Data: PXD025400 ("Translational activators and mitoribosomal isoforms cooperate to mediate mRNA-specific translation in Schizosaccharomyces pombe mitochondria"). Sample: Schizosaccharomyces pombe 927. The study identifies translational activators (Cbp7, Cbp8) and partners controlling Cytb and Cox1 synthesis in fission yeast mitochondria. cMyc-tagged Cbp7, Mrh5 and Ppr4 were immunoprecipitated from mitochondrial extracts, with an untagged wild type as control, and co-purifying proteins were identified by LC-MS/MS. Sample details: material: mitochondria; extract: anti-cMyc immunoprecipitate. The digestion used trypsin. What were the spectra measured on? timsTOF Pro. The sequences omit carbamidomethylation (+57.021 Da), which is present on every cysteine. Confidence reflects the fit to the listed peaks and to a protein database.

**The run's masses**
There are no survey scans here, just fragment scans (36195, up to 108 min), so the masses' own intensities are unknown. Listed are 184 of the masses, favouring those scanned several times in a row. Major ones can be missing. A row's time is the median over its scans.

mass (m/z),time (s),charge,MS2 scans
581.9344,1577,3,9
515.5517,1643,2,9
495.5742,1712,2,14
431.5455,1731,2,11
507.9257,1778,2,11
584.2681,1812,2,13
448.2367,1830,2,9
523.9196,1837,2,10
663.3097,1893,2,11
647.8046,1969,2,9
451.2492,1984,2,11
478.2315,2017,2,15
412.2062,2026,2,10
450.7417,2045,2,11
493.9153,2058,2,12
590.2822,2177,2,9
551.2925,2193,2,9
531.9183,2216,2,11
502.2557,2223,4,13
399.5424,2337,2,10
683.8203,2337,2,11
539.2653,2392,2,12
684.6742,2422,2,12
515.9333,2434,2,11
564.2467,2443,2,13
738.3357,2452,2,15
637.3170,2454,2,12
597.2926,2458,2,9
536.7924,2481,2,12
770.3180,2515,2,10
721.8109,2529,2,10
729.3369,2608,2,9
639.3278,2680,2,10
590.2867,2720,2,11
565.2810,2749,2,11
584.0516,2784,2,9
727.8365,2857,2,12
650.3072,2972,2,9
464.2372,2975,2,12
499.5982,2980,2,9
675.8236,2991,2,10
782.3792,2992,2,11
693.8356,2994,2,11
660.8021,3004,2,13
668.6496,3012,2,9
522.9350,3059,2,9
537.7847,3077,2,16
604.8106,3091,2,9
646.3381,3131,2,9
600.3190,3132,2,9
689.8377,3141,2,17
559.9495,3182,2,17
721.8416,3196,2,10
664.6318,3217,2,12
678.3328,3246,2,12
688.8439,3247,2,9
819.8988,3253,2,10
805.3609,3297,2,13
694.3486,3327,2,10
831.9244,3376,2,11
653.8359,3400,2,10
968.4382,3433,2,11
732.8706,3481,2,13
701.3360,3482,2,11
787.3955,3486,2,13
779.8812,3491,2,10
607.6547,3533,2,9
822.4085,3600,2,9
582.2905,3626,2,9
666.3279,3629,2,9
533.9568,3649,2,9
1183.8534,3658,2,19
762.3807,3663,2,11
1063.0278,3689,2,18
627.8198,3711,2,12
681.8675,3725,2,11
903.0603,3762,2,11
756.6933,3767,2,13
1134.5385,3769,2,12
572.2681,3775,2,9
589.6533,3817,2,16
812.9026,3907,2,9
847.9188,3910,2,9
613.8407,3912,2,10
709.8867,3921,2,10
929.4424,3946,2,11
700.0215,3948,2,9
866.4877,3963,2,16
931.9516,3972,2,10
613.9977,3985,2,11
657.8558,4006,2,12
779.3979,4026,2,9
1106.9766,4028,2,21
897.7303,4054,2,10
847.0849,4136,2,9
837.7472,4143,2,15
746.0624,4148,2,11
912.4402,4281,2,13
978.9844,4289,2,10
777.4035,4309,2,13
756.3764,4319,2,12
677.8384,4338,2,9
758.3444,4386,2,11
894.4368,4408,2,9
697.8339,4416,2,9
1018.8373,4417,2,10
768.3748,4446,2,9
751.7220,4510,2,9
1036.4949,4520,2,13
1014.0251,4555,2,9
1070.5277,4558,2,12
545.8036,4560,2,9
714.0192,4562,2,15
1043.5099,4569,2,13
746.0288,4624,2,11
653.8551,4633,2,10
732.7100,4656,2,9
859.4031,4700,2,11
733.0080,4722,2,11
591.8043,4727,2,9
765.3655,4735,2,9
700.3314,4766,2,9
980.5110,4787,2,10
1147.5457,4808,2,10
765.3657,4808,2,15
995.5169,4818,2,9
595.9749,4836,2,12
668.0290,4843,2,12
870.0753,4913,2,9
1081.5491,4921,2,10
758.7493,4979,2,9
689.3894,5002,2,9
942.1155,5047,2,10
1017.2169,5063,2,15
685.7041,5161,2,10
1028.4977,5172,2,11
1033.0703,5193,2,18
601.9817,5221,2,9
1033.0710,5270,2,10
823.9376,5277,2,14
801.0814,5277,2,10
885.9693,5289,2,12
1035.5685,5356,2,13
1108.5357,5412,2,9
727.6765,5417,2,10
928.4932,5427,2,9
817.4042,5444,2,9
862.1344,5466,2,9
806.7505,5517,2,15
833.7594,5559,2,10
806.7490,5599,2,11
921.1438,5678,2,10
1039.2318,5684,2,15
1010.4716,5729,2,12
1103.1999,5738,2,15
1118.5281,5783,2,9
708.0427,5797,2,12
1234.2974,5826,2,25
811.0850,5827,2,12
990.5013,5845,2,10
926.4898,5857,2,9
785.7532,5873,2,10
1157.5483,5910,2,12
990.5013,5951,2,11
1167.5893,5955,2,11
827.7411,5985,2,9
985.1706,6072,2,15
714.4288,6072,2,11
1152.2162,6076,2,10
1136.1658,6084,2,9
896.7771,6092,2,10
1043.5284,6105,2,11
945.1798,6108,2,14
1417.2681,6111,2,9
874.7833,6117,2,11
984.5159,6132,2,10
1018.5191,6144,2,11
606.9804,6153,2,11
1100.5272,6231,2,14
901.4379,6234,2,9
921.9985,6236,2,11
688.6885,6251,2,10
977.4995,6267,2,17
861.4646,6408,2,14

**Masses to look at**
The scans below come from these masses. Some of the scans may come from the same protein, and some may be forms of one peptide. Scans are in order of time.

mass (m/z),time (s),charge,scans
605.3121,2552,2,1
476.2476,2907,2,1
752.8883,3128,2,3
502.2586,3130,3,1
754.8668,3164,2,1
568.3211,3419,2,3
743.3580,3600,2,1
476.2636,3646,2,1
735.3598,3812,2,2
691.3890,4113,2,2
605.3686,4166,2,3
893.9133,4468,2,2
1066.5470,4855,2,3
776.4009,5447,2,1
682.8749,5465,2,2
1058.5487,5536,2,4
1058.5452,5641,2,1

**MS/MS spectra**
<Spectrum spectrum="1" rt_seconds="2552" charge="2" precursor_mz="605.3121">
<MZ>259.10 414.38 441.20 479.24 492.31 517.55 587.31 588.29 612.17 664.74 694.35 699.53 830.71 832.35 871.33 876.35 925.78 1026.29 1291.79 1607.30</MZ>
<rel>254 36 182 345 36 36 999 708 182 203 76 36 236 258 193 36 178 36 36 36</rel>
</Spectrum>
Annotated peaks: no ion series assigned
Assignment: no reliable match

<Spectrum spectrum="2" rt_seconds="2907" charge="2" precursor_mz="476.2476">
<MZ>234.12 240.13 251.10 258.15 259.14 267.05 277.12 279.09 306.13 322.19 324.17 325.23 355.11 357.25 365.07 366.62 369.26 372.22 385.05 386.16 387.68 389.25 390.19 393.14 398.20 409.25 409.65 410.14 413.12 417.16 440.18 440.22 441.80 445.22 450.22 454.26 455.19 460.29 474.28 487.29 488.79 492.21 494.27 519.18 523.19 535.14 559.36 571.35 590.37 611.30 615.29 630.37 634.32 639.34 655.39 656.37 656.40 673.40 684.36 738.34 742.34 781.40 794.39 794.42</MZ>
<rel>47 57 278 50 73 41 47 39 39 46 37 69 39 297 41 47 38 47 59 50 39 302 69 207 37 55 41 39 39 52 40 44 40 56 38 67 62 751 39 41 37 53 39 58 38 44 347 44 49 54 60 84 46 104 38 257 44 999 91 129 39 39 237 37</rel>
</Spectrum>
Annotated peaks: y3 389.25, y4 460.29, y5 559.36, y6 673.40, b3 393.14, b4 492.21, y2-H2O 258.15, y2-NH3 259.14, y3-NH3 372.22, y6-H2O 655.39, y6-NH3 656.37, a2 251.10
Assignment: DYNVAITR
Confidence: 99%

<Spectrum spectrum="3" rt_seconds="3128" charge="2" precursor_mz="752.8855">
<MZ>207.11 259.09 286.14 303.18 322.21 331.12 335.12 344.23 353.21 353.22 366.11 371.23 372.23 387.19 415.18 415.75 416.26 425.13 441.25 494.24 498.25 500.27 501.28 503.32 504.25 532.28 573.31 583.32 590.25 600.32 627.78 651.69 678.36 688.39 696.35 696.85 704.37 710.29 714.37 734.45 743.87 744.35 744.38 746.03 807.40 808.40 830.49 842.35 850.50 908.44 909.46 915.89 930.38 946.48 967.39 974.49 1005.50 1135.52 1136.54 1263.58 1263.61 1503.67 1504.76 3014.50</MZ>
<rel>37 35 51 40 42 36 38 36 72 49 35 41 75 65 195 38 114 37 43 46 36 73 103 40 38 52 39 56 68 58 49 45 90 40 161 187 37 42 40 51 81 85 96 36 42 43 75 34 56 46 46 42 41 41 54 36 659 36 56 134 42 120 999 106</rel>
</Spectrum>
Annotated peaks: y2 303.18, y3 416.26, y5 678.36, y6 807.40, y7 908.44, y8 1005.50, y10 1263.58, y11^2+ 696.35, b3 371.23, b4 500.27, b8 974.49, y8-H2O^2+ 494.24, b3-H2O 353.22, a8 946.48, parent-H2O^2+ 743.87, parent-NH3^2+ 744.38, parent 1504.76, internal KEE 387.19, internal PTEFD 590.25, y11^2+ 13C 696.85, y6 13C 808.40
Assignment: LKEEPTEFDIQR
Confidence: 99%

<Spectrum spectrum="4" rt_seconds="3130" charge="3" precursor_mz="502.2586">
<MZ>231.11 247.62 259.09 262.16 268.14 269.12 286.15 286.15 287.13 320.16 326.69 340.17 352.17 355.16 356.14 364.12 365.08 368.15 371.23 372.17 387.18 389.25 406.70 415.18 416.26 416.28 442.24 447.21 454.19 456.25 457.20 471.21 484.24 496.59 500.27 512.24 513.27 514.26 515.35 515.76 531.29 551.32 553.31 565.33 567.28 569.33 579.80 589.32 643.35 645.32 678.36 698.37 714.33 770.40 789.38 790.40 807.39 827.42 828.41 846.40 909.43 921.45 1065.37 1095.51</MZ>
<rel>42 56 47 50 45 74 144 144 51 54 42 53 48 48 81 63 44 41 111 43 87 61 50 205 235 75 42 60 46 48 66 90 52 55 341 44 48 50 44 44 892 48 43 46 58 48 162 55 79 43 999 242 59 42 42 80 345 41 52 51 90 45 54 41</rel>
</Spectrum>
Same neutral mass as scan 3, in a different charge state and at about the same time. Recurring here: scan 3's b3, b4, y3, y5 and y6.
Annotated peaks: y3 416.26, y4 531.29, y5 678.36, y6 807.39, b3 371.23, b4 500.27, b6 698.37, b7 827.42, y2-NH3 286.15, y4-H2O 513.27, y4-NH3 514.26, y6-H2O 789.38, parent-NH3^3+ 496.59, internal KEE 387.18, internal KEEP 484.24
Assignment: LKEEPTEFDIQR
Confidence: 99%

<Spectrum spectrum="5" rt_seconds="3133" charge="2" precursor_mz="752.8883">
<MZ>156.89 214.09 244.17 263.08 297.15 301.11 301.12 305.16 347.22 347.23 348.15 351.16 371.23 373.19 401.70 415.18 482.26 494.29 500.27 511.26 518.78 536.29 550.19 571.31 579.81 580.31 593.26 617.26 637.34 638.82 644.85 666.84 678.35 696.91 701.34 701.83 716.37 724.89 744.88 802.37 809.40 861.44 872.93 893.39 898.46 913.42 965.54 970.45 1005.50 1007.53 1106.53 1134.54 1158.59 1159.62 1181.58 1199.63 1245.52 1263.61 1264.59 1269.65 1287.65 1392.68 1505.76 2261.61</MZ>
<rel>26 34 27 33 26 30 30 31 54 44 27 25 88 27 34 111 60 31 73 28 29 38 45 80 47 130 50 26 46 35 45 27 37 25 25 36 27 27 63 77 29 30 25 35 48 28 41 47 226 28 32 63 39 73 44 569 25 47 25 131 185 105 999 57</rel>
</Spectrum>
Same precursor as scan 3 and at about the same time. The peaks in common include scan 3's b3, b4 and y8.
Annotated peaks: y8 1005.50, y9 1134.54, b3 371.23, b4 500.27, b4-H2O 482.26, b7-H2O 809.40
Assignment: LKEEPTEFDIQR
Confidence: 90%

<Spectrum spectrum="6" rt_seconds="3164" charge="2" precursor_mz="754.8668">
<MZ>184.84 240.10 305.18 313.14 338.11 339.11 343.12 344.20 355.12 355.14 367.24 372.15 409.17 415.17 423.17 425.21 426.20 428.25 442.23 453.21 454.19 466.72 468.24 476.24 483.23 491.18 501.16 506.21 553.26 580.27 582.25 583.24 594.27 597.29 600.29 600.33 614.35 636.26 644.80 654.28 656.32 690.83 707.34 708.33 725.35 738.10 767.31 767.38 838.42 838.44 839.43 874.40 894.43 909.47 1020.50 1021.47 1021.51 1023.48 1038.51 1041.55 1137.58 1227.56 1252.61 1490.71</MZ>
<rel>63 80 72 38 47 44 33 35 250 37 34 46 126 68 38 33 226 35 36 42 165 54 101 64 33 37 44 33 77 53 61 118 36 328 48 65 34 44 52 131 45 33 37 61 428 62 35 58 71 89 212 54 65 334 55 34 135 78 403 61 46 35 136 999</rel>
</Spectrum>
Annotated peaks: y4 468.24, y5 597.29, y6 725.35, y7 838.44, y8 909.47, y9 1038.51, y10 1137.58, y11 1252.61, y12^2+ 690.83, b3 372.15, y5-NH3 580.27, y6-H2O 707.34, y9-H2O 1020.50, b2-NH3 240.10, b3-NH3 355.12, b4-H2O 453.21, b4-NH3 454.19, b5-H2O 582.25, b5-NH3 583.24, b6-NH3 654.28, b8-H2O 894.43, b9-H2O 1023.48, internal EALQ 442.23
Assignment: QQDVEALQEYSAK
Confidence: 99%

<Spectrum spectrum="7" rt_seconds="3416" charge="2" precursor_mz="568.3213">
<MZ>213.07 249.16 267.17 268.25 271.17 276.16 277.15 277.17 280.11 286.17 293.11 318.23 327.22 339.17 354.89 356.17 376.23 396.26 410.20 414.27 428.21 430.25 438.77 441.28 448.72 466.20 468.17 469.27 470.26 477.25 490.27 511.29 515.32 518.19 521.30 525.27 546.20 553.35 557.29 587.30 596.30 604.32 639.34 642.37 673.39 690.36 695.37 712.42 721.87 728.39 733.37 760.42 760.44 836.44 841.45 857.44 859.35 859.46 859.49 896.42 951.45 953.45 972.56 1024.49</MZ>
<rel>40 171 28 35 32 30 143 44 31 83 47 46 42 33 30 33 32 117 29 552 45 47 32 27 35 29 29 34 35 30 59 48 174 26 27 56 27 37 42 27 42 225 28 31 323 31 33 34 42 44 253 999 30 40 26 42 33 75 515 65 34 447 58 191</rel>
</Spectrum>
Annotated peaks: y4 414.27, y5 515.32, y7 673.39, y8 760.42, y9 859.49, y10 972.56, b2 277.15, y4-H2O 396.26, a2 249.16
Assignment: YLVSGTTPLGK
Confidence: 99%
Likely also present: LAGYENAMLR, charge 2, m/z 569.29; its peaks: y5 604.32, y6 733.37, y7 896.42, y8 953.45, y9 1024.49

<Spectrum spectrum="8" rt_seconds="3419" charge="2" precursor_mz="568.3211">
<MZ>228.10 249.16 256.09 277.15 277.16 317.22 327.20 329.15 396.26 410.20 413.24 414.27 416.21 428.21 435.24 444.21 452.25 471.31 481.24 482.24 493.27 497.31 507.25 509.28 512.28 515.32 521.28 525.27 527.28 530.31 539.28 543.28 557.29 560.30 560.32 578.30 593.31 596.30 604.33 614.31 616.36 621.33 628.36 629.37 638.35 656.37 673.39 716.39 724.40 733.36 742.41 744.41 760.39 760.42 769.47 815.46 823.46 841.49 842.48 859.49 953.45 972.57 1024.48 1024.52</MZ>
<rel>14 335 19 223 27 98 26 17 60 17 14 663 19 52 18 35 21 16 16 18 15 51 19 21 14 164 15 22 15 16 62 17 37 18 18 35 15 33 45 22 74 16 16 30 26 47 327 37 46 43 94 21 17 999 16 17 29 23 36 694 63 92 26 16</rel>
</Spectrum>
The same precursor as scan 7 and at about the same time. Recurring here: scan 7's b2, y4, y5, y7, y8, y9 and y10.
Annotated peaks: y3 317.22, y4 414.27, y5 515.32, y6 616.36, y7 673.39, y8 760.42, y9 859.49, y10 972.57, b2 277.15, y4-H2O 396.26, y5-H2O 497.31, y8-H2O 742.41, y9-H2O 841.49, a2 249.16, internal TTPL 413.24
Assignment: YLVSGTTPLGK
Confidence: 99%

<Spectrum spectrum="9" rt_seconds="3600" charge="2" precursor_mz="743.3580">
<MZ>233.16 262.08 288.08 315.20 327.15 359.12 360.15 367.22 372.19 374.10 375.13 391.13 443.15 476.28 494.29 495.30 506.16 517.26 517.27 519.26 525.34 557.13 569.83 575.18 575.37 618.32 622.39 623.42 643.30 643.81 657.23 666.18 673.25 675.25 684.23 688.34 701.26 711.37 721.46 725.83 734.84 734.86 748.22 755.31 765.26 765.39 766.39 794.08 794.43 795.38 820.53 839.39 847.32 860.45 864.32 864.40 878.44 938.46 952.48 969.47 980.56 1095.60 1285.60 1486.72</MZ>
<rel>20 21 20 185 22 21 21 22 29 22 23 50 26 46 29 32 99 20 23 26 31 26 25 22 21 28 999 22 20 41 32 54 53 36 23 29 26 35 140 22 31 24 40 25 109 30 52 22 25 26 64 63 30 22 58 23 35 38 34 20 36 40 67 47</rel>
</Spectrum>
Annotated peaks: y3 315.20, y5 525.34, y6 622.39, y7 721.46, y8 820.53, y9 980.56, y10 1095.60, b2 262.08, b3 391.13, b4 506.16, b5 666.18, b6 765.26, b7 864.32, b3-NH3 374.10, b6-CH4SO 701.26, b6-NH3 748.22, parent-NH3^2+ 734.84, internal NED 359.12, internal DCV 375.13, internal PPLPA 476.28
Assignment: M[Oxidation]NEDCVVPPLPAK
Confidence: 99%

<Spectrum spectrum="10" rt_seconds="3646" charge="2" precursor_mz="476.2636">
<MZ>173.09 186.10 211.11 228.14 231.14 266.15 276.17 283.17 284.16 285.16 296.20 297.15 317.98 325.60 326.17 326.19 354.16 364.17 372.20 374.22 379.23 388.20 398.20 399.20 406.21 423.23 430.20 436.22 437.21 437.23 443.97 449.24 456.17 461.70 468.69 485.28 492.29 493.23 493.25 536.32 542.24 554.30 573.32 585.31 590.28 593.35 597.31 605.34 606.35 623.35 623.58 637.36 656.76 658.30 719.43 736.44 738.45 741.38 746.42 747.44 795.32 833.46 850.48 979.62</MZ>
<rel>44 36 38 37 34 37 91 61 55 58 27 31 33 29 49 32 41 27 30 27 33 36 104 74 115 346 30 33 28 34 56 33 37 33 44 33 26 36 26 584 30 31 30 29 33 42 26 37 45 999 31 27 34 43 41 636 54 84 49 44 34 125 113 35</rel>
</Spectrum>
Annotated peaks: y2 276.17, y3 423.23, y4 536.32, y5 623.35, y6 736.44, y7 850.48, y3-NH3 406.21, y5-H2O 605.34, y7-NH3 833.46, b4-H2O 398.20, internal NL 228.14, internal SIFT 449.24
Assignment: TNLSIFTR
Confidence: 99%

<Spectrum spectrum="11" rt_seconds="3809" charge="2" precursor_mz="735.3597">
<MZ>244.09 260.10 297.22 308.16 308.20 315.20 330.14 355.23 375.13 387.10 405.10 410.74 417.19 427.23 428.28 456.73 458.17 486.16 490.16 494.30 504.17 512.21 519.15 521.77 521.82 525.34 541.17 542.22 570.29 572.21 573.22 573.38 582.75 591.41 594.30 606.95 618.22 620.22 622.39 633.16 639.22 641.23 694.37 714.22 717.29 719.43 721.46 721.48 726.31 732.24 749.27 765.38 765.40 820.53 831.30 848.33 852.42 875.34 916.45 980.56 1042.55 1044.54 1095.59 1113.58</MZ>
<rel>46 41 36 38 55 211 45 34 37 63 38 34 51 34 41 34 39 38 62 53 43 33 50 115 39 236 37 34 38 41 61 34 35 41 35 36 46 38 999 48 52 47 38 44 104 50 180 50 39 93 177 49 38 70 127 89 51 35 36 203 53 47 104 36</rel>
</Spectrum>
Compared with scan 9, the neutral mass is about 16.00 Da lighter. Shared peaks include that scan's y3, y5, y6, y7, y8, y9 and y10. Moved by the same mass: scan 9's b3 to 375.13, b4 to 490.16, b6 to 749.27, b7 to 848.33.
Annotated peaks: y3 315.20, y4 428.28, y5 525.34, y6 622.39, y7 721.46, y8 820.53, y9 980.56, y10 1095.59, b3 375.13, b4 490.16, b6 749.27, b7 848.33, b5-NH3 633.16, b6-NH3 732.24, b7-NH3 831.30, internal NE 244.09, internal PPL 308.20, internal EDC-H2O 387.10, internal EDC 405.10, internal EDCV 504.17, internal NEDC 519.15
Assignment: MNEDCVVPPLPAK
Confidence: 99%

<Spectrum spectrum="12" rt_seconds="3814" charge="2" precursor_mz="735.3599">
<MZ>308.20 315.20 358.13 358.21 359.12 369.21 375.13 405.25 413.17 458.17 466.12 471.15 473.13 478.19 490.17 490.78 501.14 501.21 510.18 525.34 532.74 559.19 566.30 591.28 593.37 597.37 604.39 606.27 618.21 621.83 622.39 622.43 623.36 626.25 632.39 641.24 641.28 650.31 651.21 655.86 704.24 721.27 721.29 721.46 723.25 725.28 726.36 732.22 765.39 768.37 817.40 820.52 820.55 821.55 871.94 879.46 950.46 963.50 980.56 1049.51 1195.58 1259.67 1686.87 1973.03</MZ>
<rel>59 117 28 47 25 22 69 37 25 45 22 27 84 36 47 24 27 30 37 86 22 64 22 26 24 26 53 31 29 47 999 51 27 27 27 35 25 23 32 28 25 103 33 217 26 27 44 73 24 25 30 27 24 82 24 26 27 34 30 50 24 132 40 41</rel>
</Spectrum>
The same precursor as scan 11 and at about the same time. Shared peaks include that scan's b3, b4, y3, y5, y6, y7, y8 and y9.
Annotated peaks: y3 315.20, y5 525.34, y6 622.39, y7 721.46, y8 820.52, y9 980.56, y9^2+ 490.78, b3 375.13, b4 490.17, b4-NH3 473.13, b6-NH3 732.22, parent-H2O^2+ 726.36, internal PPL 308.20, internal NED 359.12
Assignment: MNEDCVVPPLPAK
Confidence: 99%

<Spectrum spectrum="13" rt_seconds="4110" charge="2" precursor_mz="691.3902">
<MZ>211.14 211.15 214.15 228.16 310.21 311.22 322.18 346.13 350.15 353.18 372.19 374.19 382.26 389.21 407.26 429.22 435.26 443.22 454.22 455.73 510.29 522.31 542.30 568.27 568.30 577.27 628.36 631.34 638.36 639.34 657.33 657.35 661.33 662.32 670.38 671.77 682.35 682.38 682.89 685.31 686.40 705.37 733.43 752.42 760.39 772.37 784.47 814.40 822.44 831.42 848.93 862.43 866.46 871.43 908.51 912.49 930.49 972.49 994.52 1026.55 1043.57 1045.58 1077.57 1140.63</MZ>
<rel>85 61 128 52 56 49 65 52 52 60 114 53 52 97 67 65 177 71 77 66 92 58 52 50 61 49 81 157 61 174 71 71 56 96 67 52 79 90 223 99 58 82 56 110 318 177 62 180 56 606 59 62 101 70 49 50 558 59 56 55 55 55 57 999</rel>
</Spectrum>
Annotated peaks: y3 389.21, y5 631.34, y6 760.39, y7 831.42, y8 930.49, y9 1043.57, y10 1140.63, y3-NH3 372.19, y7-NH3 814.40, y8-H2O 912.49, y9-NH3 1026.55, b3-NH3 322.18, b4-NH3 435.26, a2 214.15, parent-H2O^2+ 682.38, internal LP 211.14, internal AEEL 443.22, internal PIVAE 510.29
Assignment: QLPIVAEELNQK
Confidence: 99%

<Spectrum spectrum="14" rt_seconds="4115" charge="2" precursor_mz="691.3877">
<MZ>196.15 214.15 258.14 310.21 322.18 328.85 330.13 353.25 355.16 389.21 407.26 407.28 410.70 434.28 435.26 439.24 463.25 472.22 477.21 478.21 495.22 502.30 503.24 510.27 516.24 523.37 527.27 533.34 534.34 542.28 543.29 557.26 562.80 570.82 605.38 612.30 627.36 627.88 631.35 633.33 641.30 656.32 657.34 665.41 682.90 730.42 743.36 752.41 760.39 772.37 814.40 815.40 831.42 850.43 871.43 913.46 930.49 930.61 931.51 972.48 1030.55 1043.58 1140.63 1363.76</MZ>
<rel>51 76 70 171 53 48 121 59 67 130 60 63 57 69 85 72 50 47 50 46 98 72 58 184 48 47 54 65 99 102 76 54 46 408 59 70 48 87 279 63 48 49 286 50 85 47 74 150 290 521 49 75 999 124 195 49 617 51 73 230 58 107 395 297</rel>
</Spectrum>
The same precursor as scan 13 and at about the same time. The peaks in common include scan 13's y3, y5, y6, y7, y8, y9 and y10.
Annotated peaks: y3 389.21, y4 502.30, y5 631.35, y6 760.39, y7 831.42, y8 930.49, y9 1043.58, y10 1140.63, y10^2+ 570.82, y11^2+ 627.36, y6-NH3 743.36, y7-NH3 814.40, y8-NH3 913.46, b3-NH3 322.18, b4-H2O 434.28, b4-NH3 435.26, a2 214.15, internal AEE 330.13
Assignment: QLPIVAEELNQK
Confidence: 99%

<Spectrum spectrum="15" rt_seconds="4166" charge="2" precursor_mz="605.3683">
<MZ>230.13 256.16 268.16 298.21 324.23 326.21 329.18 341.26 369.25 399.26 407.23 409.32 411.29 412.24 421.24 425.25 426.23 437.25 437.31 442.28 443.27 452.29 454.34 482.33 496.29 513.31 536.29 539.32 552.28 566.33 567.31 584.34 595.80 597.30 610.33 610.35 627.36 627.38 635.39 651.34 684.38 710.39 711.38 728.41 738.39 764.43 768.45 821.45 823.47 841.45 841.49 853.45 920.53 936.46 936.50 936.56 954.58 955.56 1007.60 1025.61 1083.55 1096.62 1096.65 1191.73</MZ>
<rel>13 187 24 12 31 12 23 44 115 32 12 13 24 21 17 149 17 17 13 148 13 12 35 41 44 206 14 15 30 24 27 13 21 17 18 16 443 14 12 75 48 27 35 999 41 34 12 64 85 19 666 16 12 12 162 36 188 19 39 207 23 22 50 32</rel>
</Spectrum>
Annotated peaks: y4 442.28, y5 513.31, y6 627.36, y7 728.41, y8 841.49, y9 954.58, y10 1025.61, y11 1096.65, b3 256.16, b4 369.25, b5 482.33, b8 768.45, y4-NH3 425.25, y5-NH3 496.29, y6-NH3 610.33, y7-H2O 710.39, y7-NH3 711.38, y8-H2O^2+ 412.24, y9-H2O 936.56, y10-H2O 1007.60, a4 341.26, a5 454.34, internal ALL 298.21, internal LTN 329.18, internal ALLT 399.26
Assignment: LAALLTNAPGIR
Confidence: 99%

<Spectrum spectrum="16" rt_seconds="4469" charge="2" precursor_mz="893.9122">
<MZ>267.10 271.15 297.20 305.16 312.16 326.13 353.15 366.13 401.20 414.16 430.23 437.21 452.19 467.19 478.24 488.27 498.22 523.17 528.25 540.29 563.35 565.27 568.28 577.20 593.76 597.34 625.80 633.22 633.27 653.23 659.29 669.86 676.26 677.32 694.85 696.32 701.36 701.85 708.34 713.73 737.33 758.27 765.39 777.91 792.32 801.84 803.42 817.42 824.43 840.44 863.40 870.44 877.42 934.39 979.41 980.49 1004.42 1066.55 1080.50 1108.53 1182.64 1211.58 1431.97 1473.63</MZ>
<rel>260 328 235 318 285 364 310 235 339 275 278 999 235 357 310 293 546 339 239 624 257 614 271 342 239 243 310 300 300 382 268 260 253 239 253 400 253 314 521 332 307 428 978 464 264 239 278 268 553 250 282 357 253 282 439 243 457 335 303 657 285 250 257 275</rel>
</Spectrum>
Annotated peaks: y3 437.21, y4 565.27, y6 765.39, y9 1108.53, y12 1473.63, y12^2+ 737.33, y13^2+ 801.84, b4 401.20, b5-H2O 498.22, b9-H2O 1004.42, internal SDY 366.13
Assignment: ALESDYEDVSIQFDR
Confidence: 99%

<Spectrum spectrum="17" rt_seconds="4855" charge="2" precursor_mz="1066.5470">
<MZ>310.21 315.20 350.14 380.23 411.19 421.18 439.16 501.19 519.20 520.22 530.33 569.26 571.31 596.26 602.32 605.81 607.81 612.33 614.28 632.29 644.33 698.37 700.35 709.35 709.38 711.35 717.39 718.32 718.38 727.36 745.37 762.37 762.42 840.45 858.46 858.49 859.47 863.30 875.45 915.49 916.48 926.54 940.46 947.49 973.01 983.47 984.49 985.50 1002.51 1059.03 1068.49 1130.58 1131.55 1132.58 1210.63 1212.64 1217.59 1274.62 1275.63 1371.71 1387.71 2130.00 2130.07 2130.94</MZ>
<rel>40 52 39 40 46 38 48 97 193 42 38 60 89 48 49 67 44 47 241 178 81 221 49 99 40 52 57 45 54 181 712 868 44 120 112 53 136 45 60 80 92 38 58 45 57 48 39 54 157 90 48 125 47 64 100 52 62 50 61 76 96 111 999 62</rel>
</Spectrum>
Annotated peaks: y6 762.37, y7 875.45, y10 1130.58, y11 1217.59, y12 1274.62, y13 1387.71, b6 519.20, b7 632.29, b8 745.37, b9 858.46, b10 915.49, b11 1002.51, y6-CH4SO 698.37, y12-CH4SO 1210.63, b6-H2O 501.19, b7-H2O 614.28, b8-H2O 727.36, b9-H2O 840.45, b11-H2O 984.49, y12 13C 1275.63
Assignment: TSSGADLLIGSPSAIPEEM[Oxidation]LK
Confidence: 90%

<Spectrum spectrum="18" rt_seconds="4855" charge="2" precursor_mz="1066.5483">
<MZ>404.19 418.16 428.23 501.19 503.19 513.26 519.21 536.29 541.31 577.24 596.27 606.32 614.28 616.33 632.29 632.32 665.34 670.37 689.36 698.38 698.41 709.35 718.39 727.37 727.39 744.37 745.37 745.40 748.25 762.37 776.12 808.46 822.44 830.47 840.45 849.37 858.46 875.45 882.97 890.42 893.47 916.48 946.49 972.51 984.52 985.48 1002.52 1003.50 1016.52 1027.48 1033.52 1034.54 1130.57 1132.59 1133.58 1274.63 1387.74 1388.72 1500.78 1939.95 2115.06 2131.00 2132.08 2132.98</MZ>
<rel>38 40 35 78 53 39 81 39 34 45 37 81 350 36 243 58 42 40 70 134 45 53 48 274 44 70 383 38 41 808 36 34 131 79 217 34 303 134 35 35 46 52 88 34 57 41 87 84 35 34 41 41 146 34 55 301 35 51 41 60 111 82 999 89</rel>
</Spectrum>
The same precursor as scan 17 and at about the same time. Shared peaks include scan 17's b8, b9, b11, y6, y7, y10, y12 and y13.
Annotated peaks: y6 762.37, y7 875.45, y8 946.49, y9 1033.52, y10 1130.57, y12 1274.63, y13 1387.74, y14 1500.78, y19^2+ 972.51, b6 519.21, b7 632.29, b8 745.37, b9 858.46, b11 1002.52, y6-CH4SO 698.38, y6-H2O 744.37, b6-H2O 501.19, b7-H2O 614.28, b8-H2O 727.37, b9-H2O 840.45, b11-H2O 984.52, a9 830.47, parent 2132.08
Assignment: TSSGADLLIGSPSAIPEEM[Oxidation]LK
Confidence: 99%

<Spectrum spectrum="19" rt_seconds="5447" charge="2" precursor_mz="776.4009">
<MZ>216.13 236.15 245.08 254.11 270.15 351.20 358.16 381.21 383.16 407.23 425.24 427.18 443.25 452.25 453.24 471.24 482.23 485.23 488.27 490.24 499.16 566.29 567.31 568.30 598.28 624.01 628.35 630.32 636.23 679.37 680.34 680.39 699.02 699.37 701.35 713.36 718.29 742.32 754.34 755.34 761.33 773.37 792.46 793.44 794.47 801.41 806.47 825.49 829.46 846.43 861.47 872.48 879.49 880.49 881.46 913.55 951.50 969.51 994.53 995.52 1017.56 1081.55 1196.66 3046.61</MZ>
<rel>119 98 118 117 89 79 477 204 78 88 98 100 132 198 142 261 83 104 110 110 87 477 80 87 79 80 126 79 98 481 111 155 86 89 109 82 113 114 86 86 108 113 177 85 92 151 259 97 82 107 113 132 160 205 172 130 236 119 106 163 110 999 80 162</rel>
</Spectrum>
Annotated peaks: y3 381.21, y4 452.25, y5 566.29, y6 679.37, y7 792.46, y8 879.49, y9 994.53, y10 1081.55, b3 358.16, b4 471.24, y2-H2O 216.13, y8-H2O 861.47, b4-H2O 453.24, b7-H2O 742.32, a4 443.25, internal DE 245.08
Assignment: LDEISDSLLNAFSK
Confidence: 99%

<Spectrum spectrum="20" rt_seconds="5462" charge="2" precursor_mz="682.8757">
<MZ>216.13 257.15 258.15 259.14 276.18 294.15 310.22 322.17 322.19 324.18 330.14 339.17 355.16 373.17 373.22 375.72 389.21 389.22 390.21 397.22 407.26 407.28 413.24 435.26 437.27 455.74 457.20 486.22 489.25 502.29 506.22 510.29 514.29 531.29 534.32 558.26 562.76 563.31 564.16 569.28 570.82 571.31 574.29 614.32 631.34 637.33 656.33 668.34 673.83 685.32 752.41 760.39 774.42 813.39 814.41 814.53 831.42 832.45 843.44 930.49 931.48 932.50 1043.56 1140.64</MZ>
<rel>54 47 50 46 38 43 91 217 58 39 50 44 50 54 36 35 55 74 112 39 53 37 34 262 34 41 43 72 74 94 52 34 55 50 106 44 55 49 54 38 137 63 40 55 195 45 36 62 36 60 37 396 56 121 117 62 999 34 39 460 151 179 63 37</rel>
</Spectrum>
Relative to scan 14, the neutral mass is about 17.02 Da lighter. The peaks in common include that scan's y4, y5, y6, y7, y8, y9, y10 and y10^2+.
Annotated peaks: y3 389.21, y4 502.29, y5 631.34, y6 760.39, y7 831.42, y8 930.49, y9 1043.56, y10 1140.64, y10^2+ 570.82, b3 322.17, b4 435.26, b5 534.32, y2-NH3 258.15, y5-NH3 614.32, y7-NH3 814.41, internal IVAE 413.24, internal PIVAE 510.29
Assignment: [Gln->pyro-Glu]-QLPIVAEELNQK
Confidence: 99%

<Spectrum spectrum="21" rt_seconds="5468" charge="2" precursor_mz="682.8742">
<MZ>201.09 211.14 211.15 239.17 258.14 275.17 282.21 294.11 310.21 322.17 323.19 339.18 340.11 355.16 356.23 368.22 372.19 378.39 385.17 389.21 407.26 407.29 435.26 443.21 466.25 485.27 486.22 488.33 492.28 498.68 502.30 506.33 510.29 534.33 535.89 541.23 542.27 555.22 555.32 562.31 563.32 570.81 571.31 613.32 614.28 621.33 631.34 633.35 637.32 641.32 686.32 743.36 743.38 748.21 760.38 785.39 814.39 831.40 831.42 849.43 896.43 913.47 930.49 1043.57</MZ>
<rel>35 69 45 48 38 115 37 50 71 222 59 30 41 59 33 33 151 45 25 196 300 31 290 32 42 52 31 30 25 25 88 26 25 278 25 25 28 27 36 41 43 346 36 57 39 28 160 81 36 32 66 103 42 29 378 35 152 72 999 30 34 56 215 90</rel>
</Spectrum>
Same precursor as scan 20 and at about the same time. Recurring here: scan 20's y3, y4, y5, y6, y7, y8, y9 and y10^2+.
Annotated peaks: y2 275.17, y3 389.21, y4 502.30, y5 631.34, y6 760.38, y7 831.42, y8 930.49, y9 1043.57, y10^2+ 570.81, b3 322.17, b4 435.26, b5 534.33, y2-NH3 258.14, y3-NH3 372.19, y4-NH3 485.27, y6-NH3 743.36, y7-NH3 814.39, y8-NH3 913.47, y10-NH3^2+ 562.31, a4 407.26, a5 506.33, internal AE 201.09, internal LP 211.14, internal PIV 310.21, internal AEEL 443.21, internal EELN 486.22, internal PIVAE 510.29
Assignment: [Gln->pyro-Glu]-QLPIVAEELNQK
Confidence: 99%

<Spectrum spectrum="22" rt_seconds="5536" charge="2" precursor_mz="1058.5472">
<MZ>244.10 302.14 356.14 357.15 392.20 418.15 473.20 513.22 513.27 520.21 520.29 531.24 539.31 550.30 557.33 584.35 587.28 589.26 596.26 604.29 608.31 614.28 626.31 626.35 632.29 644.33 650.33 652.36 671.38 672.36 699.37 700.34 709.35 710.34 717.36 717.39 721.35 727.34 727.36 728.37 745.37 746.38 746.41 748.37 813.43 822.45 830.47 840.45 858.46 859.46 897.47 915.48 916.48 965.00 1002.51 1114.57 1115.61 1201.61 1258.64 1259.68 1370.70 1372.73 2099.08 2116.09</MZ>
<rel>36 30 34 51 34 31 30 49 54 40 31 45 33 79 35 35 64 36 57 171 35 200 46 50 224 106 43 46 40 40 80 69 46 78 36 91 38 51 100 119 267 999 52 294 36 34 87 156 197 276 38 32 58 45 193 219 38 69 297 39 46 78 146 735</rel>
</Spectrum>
Compared with scan 17, this peptide measures about 16.00 Da lighter. Shared peaks include that scan's b7, b8, b9, b10 and b11. Shifted by that mass: that scan's y6 to 746.38, y7 to 859.46, y10 to 1114.57, y11 to 1201.61, y12 to 1258.64.
Annotated peaks: y6 746.38, y7 859.46, y10 1114.57, y11 1201.61, y12 1258.64, b7 632.29, b8 745.37, b9 858.46, b10 915.48, b11 1002.51, b15 1370.70, y6-H2O 728.37, b7-H2O 614.28, b8-H2O 727.36, b9-H2O 840.45, b10-H2O 897.47, a7 604.29, parent 2116.09, internal PEE 356.14
Assignment: TSSGADLLIGSPSAIPEEMLK
Confidence: 90%

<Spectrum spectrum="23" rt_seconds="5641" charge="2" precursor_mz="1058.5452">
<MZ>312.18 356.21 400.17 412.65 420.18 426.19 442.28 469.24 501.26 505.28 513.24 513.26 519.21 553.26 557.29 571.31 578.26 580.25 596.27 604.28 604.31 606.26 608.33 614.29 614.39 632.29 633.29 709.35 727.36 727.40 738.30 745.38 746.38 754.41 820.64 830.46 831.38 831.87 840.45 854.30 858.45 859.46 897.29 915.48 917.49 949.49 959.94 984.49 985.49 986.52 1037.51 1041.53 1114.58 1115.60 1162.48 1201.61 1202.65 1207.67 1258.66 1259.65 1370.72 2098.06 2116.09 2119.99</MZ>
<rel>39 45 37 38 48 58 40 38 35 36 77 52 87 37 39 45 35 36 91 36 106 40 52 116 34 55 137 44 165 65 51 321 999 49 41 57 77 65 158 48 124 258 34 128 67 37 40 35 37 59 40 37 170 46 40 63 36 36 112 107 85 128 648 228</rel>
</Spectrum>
The same precursor as scan 22, but 2 min later. Shared peaks include that scan's b9, b10, b15, y6, y7, y10, y11 and y12.
Annotated peaks: y6 746.38, y7 859.46, y10 1114.58, y11 1201.61, y12 1258.66, b6 519.21, b7 632.29, b8 745.38, b9 858.45, b10 915.48, b15 1370.72, b7-H2O 614.29, b8-H2O 727.36, b9-H2O 840.45, b11-H2O 984.49, a9 830.46, parent 2116.09, b11-H2O 13C 985.49
Assignment: TSSGADLLIGSPSAIPEEMLK
Confidence: 90%

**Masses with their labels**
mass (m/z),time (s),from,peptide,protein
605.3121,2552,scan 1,not assigned,-
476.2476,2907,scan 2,DYNVAITR,msd1
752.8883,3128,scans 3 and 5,LKEEPTEFDIQR,snx4
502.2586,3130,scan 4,LKEEPTEFDIQR,snx4
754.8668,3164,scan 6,QQDVEALQEYSAK,snx4
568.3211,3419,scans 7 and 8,YLVSGTTPLGK,msd1
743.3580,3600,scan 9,M[Oxidation]NEDCVVPPLPAK,snx4
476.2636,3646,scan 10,TNLSIFTR,snx4
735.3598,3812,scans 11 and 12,MNEDCVVPPLPAK,snx4
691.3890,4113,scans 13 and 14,QLPIVAEELNQK,msd1
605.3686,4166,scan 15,LAALLTNAPGIR,msd1
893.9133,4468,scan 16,ALESDYEDVSIQFDR,snx4
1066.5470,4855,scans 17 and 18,TSSGADLLIGSPSAIPEEM[Oxidation]LK,msd1
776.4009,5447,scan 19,LDEISDSLLNAFSK,snx4
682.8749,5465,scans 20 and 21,[Gln->pyro-Glu]-QLPIVAEELNQK,msd1
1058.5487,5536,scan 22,TSSGADLLIGSPSAIPEEMLK,msd1
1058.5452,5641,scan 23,TSSGADLLIGSPSAIPEEMLK,msd1

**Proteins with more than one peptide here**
- Scans 2, 7, 8, 13, 14, 15, 17, 18, 20, 21, 22 and 23: 5 peptides of Aspartate--tRNA ligase, mitochondrial (msd1, O94242). These scans cover residues 382-393, 410-420, 558-569 and 577-605 of its 611 residues.
- Scans 3, 4, 5, 6, 9, 10, 11, 12, 16 and 19: 6 peptides of Sorting nexin-4 (snx4, O14243). These scans cover residues 45-52, 74-86, 155-180, 206-220 and 281-293 of its 401 residues.